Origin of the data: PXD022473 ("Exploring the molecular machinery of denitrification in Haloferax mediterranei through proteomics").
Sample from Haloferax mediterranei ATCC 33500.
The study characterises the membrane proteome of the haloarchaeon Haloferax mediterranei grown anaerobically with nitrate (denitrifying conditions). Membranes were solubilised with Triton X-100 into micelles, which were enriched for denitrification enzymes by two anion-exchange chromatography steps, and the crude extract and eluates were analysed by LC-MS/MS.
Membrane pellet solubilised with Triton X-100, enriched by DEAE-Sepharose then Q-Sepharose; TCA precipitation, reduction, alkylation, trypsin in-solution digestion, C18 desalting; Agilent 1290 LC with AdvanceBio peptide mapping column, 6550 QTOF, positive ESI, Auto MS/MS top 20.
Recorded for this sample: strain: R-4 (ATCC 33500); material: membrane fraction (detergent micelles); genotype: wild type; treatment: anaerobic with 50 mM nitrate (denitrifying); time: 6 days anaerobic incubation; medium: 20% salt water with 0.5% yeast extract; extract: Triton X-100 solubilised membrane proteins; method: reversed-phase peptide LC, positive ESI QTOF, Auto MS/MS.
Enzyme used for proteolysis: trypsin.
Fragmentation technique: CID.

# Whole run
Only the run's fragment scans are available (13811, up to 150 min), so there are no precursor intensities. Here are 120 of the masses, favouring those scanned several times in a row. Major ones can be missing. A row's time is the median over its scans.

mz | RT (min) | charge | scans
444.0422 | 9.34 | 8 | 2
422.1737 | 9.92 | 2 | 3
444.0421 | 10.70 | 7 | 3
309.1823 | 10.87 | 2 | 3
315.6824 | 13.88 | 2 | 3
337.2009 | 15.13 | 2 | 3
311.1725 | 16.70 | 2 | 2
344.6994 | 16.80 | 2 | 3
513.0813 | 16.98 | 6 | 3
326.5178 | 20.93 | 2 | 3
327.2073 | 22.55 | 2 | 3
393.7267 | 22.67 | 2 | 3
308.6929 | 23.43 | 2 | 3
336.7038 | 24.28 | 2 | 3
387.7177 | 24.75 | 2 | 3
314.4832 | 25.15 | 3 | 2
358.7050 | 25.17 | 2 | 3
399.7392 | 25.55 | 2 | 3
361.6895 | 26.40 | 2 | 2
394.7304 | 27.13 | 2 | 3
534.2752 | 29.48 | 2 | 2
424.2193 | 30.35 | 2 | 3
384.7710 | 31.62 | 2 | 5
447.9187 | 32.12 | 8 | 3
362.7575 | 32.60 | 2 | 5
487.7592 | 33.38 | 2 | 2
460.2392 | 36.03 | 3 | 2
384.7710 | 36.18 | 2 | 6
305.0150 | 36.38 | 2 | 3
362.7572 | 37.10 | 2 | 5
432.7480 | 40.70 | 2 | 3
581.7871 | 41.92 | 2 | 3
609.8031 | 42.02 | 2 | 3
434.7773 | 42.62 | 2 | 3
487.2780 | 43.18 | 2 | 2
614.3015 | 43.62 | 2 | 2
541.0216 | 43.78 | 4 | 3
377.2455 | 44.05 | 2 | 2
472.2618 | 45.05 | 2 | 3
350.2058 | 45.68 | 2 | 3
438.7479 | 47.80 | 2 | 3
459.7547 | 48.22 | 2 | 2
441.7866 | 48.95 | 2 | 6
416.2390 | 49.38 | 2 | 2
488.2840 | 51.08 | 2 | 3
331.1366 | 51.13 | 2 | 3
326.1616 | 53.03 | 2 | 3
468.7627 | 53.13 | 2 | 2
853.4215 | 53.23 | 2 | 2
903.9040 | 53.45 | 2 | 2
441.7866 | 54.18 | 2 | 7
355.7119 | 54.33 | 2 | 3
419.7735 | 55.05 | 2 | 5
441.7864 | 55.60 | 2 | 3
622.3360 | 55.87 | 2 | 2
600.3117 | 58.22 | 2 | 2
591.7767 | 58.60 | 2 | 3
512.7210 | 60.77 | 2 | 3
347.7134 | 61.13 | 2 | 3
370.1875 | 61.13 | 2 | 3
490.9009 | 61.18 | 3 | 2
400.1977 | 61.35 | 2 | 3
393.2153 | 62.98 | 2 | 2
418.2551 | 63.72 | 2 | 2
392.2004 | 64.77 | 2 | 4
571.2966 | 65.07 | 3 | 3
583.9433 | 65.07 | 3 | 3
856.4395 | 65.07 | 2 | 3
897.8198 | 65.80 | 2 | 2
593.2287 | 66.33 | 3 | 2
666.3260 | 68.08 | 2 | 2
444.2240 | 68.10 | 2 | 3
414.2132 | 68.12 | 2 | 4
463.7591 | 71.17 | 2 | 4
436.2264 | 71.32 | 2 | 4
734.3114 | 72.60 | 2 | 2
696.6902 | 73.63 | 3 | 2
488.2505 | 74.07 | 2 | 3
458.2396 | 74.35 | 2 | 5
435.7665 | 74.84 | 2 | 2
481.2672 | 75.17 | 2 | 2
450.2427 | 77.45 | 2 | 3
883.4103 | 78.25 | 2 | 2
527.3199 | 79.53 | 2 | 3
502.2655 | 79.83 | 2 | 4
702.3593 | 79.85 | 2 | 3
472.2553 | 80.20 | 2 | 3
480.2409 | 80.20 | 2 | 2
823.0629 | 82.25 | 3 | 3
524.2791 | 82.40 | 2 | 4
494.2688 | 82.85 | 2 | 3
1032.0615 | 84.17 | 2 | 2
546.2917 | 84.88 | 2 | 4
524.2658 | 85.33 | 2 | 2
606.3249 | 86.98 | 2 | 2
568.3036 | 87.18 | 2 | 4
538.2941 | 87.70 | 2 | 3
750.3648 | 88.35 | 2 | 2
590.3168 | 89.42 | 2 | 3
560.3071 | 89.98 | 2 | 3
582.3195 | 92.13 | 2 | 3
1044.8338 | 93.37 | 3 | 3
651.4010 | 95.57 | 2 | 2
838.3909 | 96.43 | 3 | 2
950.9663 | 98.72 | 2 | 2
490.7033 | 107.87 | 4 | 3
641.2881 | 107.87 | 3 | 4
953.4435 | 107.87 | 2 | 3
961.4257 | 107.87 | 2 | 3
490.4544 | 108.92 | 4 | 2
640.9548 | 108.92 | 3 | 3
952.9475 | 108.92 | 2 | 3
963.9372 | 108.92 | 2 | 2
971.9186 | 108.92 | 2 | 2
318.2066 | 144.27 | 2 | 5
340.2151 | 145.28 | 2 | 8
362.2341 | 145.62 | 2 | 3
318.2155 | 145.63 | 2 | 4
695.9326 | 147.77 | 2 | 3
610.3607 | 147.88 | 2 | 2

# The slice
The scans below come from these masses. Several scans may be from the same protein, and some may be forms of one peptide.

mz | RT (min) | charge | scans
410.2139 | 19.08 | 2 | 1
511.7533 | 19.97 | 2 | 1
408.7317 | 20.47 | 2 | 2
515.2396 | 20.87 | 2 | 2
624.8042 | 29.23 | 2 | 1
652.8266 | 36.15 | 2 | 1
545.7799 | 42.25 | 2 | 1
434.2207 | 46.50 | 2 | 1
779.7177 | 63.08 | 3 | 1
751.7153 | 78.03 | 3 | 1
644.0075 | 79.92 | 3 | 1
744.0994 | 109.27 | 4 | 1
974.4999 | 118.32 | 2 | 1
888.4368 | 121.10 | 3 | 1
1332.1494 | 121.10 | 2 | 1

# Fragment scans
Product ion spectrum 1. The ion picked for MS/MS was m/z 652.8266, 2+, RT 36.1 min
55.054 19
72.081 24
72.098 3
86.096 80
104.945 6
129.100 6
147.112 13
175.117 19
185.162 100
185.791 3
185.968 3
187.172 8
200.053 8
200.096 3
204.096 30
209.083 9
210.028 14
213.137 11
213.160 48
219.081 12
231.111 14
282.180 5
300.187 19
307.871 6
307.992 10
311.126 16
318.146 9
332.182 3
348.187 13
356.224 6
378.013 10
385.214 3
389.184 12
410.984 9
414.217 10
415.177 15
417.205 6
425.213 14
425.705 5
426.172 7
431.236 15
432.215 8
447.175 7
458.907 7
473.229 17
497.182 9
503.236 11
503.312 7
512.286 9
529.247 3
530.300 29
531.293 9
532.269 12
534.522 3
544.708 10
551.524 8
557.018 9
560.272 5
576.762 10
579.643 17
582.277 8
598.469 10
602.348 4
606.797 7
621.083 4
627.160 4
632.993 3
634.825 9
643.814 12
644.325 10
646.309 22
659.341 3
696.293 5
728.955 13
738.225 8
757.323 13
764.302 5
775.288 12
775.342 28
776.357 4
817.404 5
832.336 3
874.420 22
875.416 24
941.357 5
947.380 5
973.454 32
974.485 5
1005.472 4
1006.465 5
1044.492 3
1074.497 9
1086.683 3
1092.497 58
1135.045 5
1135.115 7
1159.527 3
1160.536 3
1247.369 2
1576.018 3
Possible peptides:
* IVSMVEDAQANK (confidence 99%)
Matched peaks:
y1	147.112
y5	531.293
y6	646.309
y8	874.420
y9	1005.472
y9 2+	503.236
y10	1092.497
b2	213.160
b3	300.187
b4	431.236
b5	530.300
b6	659.341
b9	973.454
b10	1044.492
y10-H2O	1074.497
b3-H2O	282.180
b5-H2O	512.286
a2	185.162
prec-H2O 2+	643.814
prec-NH3 2+	644.325
int SM	219.081
int VSM	318.146
Imm-V	72.081
Imm-L/I	86.096

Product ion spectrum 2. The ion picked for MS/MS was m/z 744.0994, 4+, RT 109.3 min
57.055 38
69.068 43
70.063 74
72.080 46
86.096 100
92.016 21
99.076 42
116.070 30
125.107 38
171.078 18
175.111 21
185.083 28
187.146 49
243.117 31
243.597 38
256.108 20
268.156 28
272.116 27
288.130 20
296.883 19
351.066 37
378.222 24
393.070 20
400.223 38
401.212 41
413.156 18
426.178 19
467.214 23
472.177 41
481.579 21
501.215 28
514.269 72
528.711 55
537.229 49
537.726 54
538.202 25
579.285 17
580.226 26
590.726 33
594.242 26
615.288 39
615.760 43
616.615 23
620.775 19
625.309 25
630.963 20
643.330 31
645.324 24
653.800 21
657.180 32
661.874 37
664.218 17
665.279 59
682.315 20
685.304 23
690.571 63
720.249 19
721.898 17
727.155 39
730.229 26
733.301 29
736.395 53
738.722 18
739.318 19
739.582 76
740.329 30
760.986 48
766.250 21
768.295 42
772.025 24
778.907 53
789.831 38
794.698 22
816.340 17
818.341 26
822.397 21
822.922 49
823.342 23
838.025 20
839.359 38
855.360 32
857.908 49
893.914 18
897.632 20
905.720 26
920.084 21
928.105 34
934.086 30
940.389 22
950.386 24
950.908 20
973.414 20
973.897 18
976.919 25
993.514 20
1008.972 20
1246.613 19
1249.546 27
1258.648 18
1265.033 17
Possible peptides: none found

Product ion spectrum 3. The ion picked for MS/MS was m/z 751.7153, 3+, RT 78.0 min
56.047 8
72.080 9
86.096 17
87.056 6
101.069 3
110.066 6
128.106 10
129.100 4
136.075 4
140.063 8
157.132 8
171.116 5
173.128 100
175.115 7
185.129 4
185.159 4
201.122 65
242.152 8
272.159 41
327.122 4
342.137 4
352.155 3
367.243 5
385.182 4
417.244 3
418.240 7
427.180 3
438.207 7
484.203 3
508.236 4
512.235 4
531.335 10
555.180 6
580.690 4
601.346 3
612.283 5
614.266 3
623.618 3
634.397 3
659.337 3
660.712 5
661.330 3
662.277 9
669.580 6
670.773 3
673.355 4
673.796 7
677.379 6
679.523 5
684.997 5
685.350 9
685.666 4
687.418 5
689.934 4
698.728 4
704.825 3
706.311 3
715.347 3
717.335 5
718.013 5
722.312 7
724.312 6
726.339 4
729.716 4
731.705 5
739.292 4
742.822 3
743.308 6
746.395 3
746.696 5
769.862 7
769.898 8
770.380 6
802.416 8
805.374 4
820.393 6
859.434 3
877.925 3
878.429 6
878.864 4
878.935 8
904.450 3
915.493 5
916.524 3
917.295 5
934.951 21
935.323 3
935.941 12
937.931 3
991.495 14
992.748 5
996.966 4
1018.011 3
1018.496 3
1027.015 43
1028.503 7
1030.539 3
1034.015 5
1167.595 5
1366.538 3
Possible peptides:
* TVALNDTLEEHDIDGVISGVR (confidence 99%)
Matched peaks:
y4	418.240
y5	531.335
y7	687.418
y10	1030.539
y11	1167.595
y14 2+	769.898
y16 2+	877.925
y17 2+	934.951
y18 2+	991.495
y18 3+	661.330
y19 2+	1027.015
b2	201.122
b3	272.159
y13-NH3 2+	704.825
y19-H2O 2+	1018.011
y19-NH3 2+	1018.496
b13-H2O 2+	717.335
a2	173.128
int AL-CO	157.132
int AL	185.129
Imm-V	72.080
Imm-L/I	86.096
Imm-N	87.056
y16 2+ isotope	878.429
y16 2+ 2nd isotope	878.935

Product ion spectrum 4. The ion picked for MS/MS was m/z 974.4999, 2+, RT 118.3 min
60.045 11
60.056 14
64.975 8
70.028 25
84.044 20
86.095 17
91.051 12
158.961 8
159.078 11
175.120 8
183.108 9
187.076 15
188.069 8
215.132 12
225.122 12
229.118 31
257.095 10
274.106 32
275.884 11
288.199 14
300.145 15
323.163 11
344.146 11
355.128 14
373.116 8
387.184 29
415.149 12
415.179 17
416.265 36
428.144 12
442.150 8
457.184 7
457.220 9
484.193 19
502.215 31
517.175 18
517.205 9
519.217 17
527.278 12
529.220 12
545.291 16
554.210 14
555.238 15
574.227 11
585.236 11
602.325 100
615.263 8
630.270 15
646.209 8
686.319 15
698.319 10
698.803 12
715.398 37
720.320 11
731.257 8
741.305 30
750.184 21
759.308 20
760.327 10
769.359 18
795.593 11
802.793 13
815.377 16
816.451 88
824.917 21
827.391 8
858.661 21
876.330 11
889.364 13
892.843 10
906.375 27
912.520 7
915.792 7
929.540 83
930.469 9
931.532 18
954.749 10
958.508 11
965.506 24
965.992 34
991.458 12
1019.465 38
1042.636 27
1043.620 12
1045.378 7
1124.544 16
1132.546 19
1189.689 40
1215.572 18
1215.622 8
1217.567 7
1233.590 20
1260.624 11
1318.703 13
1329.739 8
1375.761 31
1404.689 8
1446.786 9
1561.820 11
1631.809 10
Possible peptides:
* LDASDAGEFLITLGEQLR (confidence 99%)
Matched peaks:
y1	175.120
y2	288.199
y3	416.265
y5	602.325
y6	715.398
y7	816.451
y8	929.540
y9	1042.636
y10	1189.689
y12	1375.761
y13	1446.786
y14	1561.820
y15 2+	824.917
b2	229.118
b4	387.184
b5	502.215
b7	630.270
b8	759.308
b9	906.375
b10	1019.465
b11	1132.546
b12	1233.590
y8-NH3	912.520
y15-NH3	1631.809
b6-H2O	555.238
b8-H2O	741.305
b12-H2O	1215.572
prec-H2O 2+	965.506
prec-NH3 2+	965.992
Imm-S	60.045
Imm-E-H2O	84.044
Imm-L/I	86.095

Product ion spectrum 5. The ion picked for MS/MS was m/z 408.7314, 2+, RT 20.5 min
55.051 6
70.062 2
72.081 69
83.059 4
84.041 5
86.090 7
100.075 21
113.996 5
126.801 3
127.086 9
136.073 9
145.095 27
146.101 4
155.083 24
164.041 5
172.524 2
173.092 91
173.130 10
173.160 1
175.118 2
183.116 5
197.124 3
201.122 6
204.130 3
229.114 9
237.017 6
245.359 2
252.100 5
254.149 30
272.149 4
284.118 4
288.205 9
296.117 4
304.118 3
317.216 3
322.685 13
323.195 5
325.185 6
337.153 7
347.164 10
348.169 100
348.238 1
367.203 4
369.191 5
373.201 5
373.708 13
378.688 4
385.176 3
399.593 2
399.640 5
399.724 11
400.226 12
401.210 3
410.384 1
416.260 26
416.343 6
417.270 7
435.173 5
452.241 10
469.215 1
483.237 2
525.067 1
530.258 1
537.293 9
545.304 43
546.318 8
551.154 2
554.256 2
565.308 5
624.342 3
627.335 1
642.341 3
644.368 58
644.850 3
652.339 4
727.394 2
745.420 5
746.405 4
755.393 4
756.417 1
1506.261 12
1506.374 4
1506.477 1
Possible peptides:
* ATVEQLR (confidence 99%)
Matched peaks:
y1	175.118
y2	288.205
y3	416.260
y4	545.304
y5	644.368
y5 2+	322.685
y6	745.420
b2	173.092
b4	401.210
b6	642.341
y5-NH3	627.335
b2-H2O	155.083
b3-H2O	254.149
b6-H2O	624.342
a2	145.095
prec-H2O 2+	399.724
prec-NH3 2+	400.226
int TV-CO	173.130
int TV	201.122
Imm-V	72.081

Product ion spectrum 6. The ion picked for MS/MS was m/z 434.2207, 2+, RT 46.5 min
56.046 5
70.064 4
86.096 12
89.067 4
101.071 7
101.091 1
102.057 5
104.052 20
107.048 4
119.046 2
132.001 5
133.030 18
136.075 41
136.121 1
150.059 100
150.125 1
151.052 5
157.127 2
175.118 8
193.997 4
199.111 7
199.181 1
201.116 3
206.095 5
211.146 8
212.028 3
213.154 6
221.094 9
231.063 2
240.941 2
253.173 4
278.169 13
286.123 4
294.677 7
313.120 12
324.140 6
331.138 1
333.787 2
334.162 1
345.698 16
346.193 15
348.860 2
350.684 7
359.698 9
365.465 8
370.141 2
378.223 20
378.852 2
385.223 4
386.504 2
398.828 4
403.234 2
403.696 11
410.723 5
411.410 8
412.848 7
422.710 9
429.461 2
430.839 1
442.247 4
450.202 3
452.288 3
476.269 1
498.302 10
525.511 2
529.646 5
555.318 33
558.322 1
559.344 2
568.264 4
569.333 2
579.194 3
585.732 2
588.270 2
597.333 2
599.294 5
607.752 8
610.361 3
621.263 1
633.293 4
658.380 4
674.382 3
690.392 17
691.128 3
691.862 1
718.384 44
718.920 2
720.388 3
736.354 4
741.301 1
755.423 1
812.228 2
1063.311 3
Possible peptides:
* LRDLGYM (confidence 85%)
Matched peaks:
y1	150.059
y2	313.120
y3	370.141
b3	385.223
b4	498.302
b5	555.318
b5 2+	278.169
b6	718.384
b6 2+	359.698
y6-H2O	736.354
a6	690.392
Imm-L/I	86.096
Imm-M	104.052
Imm-Y	136.075

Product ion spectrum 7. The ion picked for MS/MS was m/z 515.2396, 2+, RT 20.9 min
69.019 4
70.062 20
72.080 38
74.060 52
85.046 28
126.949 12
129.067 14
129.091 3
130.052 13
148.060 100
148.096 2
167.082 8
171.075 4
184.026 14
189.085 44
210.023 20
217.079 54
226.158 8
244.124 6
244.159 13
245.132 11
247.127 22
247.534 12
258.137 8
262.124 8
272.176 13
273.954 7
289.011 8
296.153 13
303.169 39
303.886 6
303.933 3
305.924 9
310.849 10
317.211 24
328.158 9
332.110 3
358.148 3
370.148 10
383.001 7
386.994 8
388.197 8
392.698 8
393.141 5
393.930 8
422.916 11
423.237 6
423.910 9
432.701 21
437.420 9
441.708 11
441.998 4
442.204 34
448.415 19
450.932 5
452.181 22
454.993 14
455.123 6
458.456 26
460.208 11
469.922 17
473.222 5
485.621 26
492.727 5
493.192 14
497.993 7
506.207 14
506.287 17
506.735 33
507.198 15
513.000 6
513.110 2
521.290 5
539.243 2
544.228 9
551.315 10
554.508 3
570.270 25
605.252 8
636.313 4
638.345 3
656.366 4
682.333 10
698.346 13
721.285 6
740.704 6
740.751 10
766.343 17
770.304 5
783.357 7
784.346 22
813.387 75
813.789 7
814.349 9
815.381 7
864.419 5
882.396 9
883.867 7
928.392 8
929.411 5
Possible peptides:
* TDDKPPEVE (confidence 98%)
Matched peaks:
y1	148.060
y2	247.127
y4	473.222
y5	570.270
y7	813.387
b2	217.079
b3	332.110
b4	460.208
b7	783.357
b8 2+	441.708
y1-H2O	130.052
b5-H2O	539.243
b8-H2O	864.419
b8-H2O 2+	432.701
a1	74.060
a2	189.085
prec-NH3 2+	506.735
Imm-P	70.062
Imm-V	72.080

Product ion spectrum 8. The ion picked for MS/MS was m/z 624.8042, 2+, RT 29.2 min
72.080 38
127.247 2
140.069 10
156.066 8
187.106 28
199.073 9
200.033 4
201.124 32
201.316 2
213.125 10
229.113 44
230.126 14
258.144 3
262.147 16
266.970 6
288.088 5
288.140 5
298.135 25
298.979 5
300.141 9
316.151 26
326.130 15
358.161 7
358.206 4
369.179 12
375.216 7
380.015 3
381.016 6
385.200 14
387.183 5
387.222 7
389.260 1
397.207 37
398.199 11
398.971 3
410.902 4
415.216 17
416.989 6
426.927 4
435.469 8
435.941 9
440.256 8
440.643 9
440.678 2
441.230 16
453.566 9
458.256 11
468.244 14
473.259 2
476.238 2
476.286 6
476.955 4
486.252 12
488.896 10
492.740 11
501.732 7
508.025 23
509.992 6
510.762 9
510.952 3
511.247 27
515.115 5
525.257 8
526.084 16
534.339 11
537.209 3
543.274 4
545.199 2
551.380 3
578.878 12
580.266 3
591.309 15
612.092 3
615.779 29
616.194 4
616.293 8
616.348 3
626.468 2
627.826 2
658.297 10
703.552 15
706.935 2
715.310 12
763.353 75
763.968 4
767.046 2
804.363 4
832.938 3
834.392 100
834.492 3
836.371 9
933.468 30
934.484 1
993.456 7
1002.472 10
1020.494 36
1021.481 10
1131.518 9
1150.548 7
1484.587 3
Possible peptides:
* VESVAGDDTLSR (confidence 99%)
Matched peaks:
y2	262.147
y4	476.286
y5	591.309
y7	763.353
y8	834.392
y9	933.468
y10	1020.494
y10 2+	510.762
b3	316.151
b4	415.216
b5	486.252
b6	543.274
b7	658.297
y3-NH3	358.206
y10-H2O	1002.472
y11-H2O	1131.518
b3-H2O	298.135
b4-H2O	397.207
b5-H2O	468.244
b6-H2O	525.257
a2	201.124
a4	387.222
a5	458.256
prec-NH3 2+	616.293
int SV	187.106
int SVA	258.144
Imm-V	72.080

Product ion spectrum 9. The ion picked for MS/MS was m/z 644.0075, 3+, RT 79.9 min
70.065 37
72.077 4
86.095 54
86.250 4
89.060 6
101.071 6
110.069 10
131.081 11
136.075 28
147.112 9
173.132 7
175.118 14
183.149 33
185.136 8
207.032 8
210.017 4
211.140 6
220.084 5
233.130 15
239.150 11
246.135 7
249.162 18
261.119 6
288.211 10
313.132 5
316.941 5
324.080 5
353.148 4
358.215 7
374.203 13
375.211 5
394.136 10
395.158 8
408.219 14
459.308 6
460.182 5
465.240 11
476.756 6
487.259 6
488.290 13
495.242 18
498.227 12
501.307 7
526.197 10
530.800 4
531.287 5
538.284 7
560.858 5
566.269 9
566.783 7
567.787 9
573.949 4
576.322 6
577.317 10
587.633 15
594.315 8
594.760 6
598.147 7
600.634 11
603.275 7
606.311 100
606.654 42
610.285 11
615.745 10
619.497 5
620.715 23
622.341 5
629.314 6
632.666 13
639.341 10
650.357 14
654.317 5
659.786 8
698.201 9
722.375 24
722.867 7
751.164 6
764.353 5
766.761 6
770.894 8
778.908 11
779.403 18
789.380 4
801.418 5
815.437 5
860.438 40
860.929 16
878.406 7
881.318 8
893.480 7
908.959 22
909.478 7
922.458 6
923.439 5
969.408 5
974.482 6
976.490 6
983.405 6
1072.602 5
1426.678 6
Possible peptides:
* LPYLYELSHQANNVIR (confidence 99%)
Matched peaks:
y1	175.118
y4	501.307
y10 2+	576.322
y12 2+	722.375
y13 2+	778.908
y14 2+	860.438
y15 2+	908.959
y15 3+	606.311
b2	211.140
b3	374.203
b5	650.357
b6	779.403
y12-NH3	1426.678
a2	183.149
Imm-P	70.065
Imm-L/I	86.095
Imm-Q	101.071
Imm-H	110.069
Imm-Y	136.075

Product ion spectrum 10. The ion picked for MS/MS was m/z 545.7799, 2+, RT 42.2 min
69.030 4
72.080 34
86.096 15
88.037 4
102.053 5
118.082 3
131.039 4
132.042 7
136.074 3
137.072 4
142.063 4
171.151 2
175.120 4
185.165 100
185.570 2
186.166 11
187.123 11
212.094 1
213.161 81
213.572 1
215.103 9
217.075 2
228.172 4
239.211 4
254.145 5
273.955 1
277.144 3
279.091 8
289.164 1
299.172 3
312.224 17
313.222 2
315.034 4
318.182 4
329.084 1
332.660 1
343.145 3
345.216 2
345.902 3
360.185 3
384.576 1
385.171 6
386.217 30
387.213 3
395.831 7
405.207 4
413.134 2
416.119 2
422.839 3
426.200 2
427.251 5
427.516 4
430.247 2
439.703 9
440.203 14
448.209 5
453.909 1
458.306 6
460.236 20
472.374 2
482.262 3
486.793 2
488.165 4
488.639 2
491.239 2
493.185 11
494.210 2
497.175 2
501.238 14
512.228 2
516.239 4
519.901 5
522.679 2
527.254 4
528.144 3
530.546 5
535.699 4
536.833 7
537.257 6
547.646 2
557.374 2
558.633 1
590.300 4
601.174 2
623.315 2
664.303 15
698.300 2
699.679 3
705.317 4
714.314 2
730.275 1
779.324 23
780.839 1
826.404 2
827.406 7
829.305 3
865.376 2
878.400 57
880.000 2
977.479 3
Possible peptides:
* LVVDYDPNR (confidence 99%)
Matched peaks:
y1	175.120
y2	289.164
y3	386.217
y4	501.238
y5	664.303
y5 2+	332.660
y6	779.324
y7	878.400
y7 2+	439.703
y8	977.479
b2	213.161
b3	312.224
b4	427.251
a2	185.165
prec-NH3 2+	537.257
int VD	215.103
Imm-V	72.080
Imm-L/I	86.096
Imm-Y	136.074
a2 isotope	186.166

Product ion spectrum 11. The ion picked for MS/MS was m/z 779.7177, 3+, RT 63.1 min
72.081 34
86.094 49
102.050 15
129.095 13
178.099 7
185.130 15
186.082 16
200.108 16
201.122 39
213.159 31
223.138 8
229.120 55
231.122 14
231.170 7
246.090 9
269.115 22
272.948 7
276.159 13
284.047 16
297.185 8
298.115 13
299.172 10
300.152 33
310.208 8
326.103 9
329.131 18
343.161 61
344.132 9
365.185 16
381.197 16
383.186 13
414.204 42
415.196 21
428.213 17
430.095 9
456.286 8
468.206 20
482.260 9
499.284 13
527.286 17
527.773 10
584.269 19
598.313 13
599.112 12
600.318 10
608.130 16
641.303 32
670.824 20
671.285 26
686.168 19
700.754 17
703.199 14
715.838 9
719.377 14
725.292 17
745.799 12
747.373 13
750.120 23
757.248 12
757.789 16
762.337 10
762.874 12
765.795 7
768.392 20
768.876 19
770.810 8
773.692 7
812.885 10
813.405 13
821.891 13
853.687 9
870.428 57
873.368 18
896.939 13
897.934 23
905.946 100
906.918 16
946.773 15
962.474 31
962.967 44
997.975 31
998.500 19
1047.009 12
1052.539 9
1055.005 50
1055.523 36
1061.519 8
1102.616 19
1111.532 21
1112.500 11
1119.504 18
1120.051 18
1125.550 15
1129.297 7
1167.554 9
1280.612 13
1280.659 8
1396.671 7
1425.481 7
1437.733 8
Possible peptides:
* VENALADTSGVLDYETRPTTGK (confidence 90%)
Matched peaks:
y9	1052.539
y10	1167.554
y11	1280.659
y16 2+	870.428
y17 2+	905.946
y18 2+	962.474
b2	229.120
b3	343.161
b4	414.204
b5	527.286
b6	598.313
y17-H2O 2+	896.939
a2	201.122
int NAL	299.172
int ENAL	428.213
Imm-V	72.081
Imm-L/I	86.094
y18 2+ isotope	962.967

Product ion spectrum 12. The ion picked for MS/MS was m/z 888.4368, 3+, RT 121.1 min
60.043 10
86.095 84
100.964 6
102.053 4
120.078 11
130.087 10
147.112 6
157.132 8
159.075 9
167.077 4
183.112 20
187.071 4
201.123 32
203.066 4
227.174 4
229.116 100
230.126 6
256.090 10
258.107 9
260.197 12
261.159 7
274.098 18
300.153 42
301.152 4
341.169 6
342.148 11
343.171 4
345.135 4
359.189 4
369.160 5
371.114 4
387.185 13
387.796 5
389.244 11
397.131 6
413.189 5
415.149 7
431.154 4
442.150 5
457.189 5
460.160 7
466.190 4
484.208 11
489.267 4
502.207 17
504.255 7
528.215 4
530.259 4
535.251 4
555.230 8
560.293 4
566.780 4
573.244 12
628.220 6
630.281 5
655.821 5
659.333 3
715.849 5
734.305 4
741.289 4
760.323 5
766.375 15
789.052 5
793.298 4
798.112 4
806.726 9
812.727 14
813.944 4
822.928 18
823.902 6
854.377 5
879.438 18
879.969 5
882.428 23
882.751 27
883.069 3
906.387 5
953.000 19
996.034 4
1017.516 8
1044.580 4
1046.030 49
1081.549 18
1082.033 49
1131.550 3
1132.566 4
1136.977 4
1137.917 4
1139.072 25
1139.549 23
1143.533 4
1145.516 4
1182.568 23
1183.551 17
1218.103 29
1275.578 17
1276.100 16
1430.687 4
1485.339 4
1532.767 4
Compared with scan 4, this peptide measures about 715.30 Da heavier. The peaks in common include that scan's b2, b4, b5, b7, b9 and b11. Moved by the same mass, divided by the ion's charge: that scan's y3 to 1131.550 (y9 here), y6 to 1430.687 (y12 here), y15 2+ to 1182.568 (y21 2+ here).
Possible peptides:
* LDASDAGEFLITLGEQLRDDDELK (confidence 99%)
Matched peaks:
y1	147.112
y2	260.197
y3	389.244
y9	1131.550
y12	1430.687
y12 2+	715.849
y13 2+	766.375
y14 2+	822.928
y16 2+	953.000
y17 2+	1017.516
y18 2+	1046.030
y19 2+	1081.549
y20 2+	1139.072
y21 2+	1182.568
y22 2+	1218.103
b2	229.116
b3	300.153
b4	387.185
b5	502.207
b6	573.244
b7	630.281
b9	906.387
b11	1132.566
b15	1532.767
y1-NH3	130.087
b5-H2O	484.208
a2	201.123
a4	359.189
prec-H2O 3+	882.428
prec-NH3 3+	882.751
int AS	159.075
int DA	187.071
int SD	203.066
int LI	227.174
int EQ	258.107
int FL	261.159
Imm-S	60.043
Imm-L/I	86.095
Imm-F	120.078

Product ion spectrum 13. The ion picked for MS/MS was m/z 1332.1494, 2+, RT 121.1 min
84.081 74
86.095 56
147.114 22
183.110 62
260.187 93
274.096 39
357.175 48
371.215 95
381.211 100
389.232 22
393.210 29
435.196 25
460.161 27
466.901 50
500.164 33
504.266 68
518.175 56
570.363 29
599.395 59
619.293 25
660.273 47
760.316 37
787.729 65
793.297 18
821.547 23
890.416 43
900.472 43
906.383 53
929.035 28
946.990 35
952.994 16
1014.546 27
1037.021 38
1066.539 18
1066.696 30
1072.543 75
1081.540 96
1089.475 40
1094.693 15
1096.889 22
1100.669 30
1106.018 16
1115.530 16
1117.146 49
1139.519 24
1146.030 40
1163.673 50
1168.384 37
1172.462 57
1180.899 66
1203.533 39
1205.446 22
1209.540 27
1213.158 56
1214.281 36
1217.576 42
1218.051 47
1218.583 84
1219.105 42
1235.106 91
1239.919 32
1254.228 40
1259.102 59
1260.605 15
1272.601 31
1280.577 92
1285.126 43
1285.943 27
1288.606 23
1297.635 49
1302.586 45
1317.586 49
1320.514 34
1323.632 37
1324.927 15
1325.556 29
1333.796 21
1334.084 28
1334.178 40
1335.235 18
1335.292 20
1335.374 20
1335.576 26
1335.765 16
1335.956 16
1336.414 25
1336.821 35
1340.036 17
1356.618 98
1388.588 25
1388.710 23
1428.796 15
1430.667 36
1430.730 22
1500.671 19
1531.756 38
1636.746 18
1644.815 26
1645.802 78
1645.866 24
The same neutral mass as scan 12, at another charge and at about the same time. The peaks in common include that scan's b9, y1, y16 2+ and y19 2+.
Possible peptides:
* LDASDAGEFLITLGEQLRDDDELK (confidence 99%)
Matched peaks:
y1	147.114
y3	389.232
y4	504.266
y5	619.293
y7	890.416
y10	1260.605
y12	1430.730
y13	1531.756
y14	1644.815
y16 2+	952.994
y19 2+	1081.540
b9	906.383
b23 2+	1259.102
y18-H2O 2+	1037.021
y19-H2O 2+	1072.543
prec-NH3 2+	1323.632
Imm-K-NH3	84.081
Imm-L/I	86.095

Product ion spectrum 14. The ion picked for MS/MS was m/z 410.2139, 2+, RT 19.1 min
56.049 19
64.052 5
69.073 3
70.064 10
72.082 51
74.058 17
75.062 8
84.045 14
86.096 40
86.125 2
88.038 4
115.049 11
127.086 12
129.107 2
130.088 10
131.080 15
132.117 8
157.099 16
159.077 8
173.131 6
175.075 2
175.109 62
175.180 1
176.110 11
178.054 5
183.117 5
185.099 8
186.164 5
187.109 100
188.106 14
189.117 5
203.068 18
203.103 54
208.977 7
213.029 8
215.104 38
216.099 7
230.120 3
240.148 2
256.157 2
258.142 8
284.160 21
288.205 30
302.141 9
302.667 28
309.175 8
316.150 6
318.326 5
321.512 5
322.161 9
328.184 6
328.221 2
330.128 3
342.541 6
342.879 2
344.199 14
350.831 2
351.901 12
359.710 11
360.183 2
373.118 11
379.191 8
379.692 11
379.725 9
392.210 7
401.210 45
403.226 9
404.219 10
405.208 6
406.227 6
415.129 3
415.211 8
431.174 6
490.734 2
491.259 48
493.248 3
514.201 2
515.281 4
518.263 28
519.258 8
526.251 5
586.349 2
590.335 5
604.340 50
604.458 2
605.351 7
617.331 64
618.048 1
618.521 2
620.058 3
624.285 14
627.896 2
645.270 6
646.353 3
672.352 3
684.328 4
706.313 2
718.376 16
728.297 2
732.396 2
Possible peptides:
* TTVDDIR (confidence 95%)
Matched peaks:
y2	288.205
y3	403.226
y4	518.263
y5	617.331
y6	718.376
b2	203.103
b3-H2O	284.160
a2	175.109
prec-H2O 2+	401.210
int TVD	316.150
Imm-V	72.082
Imm-L/I	86.096
a2 isotope	176.110

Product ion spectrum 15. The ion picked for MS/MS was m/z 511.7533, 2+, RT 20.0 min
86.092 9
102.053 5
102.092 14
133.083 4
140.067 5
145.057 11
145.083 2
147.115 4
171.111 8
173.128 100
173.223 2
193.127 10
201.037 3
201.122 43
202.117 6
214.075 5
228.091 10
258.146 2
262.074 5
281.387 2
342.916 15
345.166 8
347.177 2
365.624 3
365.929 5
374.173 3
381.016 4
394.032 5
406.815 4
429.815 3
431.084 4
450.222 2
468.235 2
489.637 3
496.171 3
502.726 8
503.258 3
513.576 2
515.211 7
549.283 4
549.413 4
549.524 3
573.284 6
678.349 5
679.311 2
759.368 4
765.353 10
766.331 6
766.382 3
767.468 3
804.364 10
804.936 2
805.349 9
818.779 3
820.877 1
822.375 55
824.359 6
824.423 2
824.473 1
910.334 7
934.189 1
Possible peptides:
* SLGSEVSTDK (confidence 99%)
Matched peaks:
y1	147.115
y4	450.222
y5	549.283
y7	765.353
y8	822.375
y9 2+	468.235
b2	201.122
b3	258.146
b6	573.284
y7-H2O 2+	374.173
y8-H2O	804.364
y8-NH3	805.349
a2	173.128
int LG	171.111
Imm-E	102.053

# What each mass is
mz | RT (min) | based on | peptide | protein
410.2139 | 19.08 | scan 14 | TTVDDIR | zntA1
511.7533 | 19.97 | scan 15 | SLGSEVSTDK | cysH
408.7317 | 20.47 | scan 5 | ATVEQLR | zntA1
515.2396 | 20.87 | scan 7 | TDDKPPEVE | Amphi-Trp domain-containing protein (I3R580)
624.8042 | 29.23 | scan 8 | VESVAGDDTLSR | zntA1
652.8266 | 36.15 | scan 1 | IVSMVEDAQANK | zntA1
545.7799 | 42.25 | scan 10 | LVVDYDPNR | zntA1
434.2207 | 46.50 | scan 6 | LRDLGYM | cysH
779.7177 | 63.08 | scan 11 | VENALADTSGVLDYETRPTTGK | zntA1
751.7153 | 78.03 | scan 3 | TVALNDTLEEHDIDGVISGVR | cysH
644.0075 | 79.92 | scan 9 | LPYLYELSHQANNVIR | zntA1
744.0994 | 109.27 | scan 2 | unknown | -
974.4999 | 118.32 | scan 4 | LDASDAGEFLITLGEQLR | Amphi-Trp domain-containing protein (I3R580)
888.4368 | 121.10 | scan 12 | LDASDAGEFLITLGEQLRDDDELK | Amphi-Trp domain-containing protein (I3R580)
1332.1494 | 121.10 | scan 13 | LDASDAGEFLITLGEQLRDDDELK | Amphi-Trp domain-containing protein (I3R580)

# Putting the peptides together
- Scans 1, 5, 8, 9, 10, 11 and 14: 7 peptides of P-type Cu(+) transporter (zntA1, I3RAY9). These scans cover residues 95-110, 145-166, 429-452, 710-716 and 814-829 of its 882 residues.
- Scans 3, 6 and 15: 3 peptides of Nodulation protein (cysH, I3R3J2). These scans cover residues 168-188, 277-286 and 317-323 of its 323 residues.
- Scans 4, 7, 12 and 13: 3 peptides of Amphi-Trp domain-containing protein (HFX_1684, I3R580). These scans cover residues 40-63 and 103-111 of its 111 residues.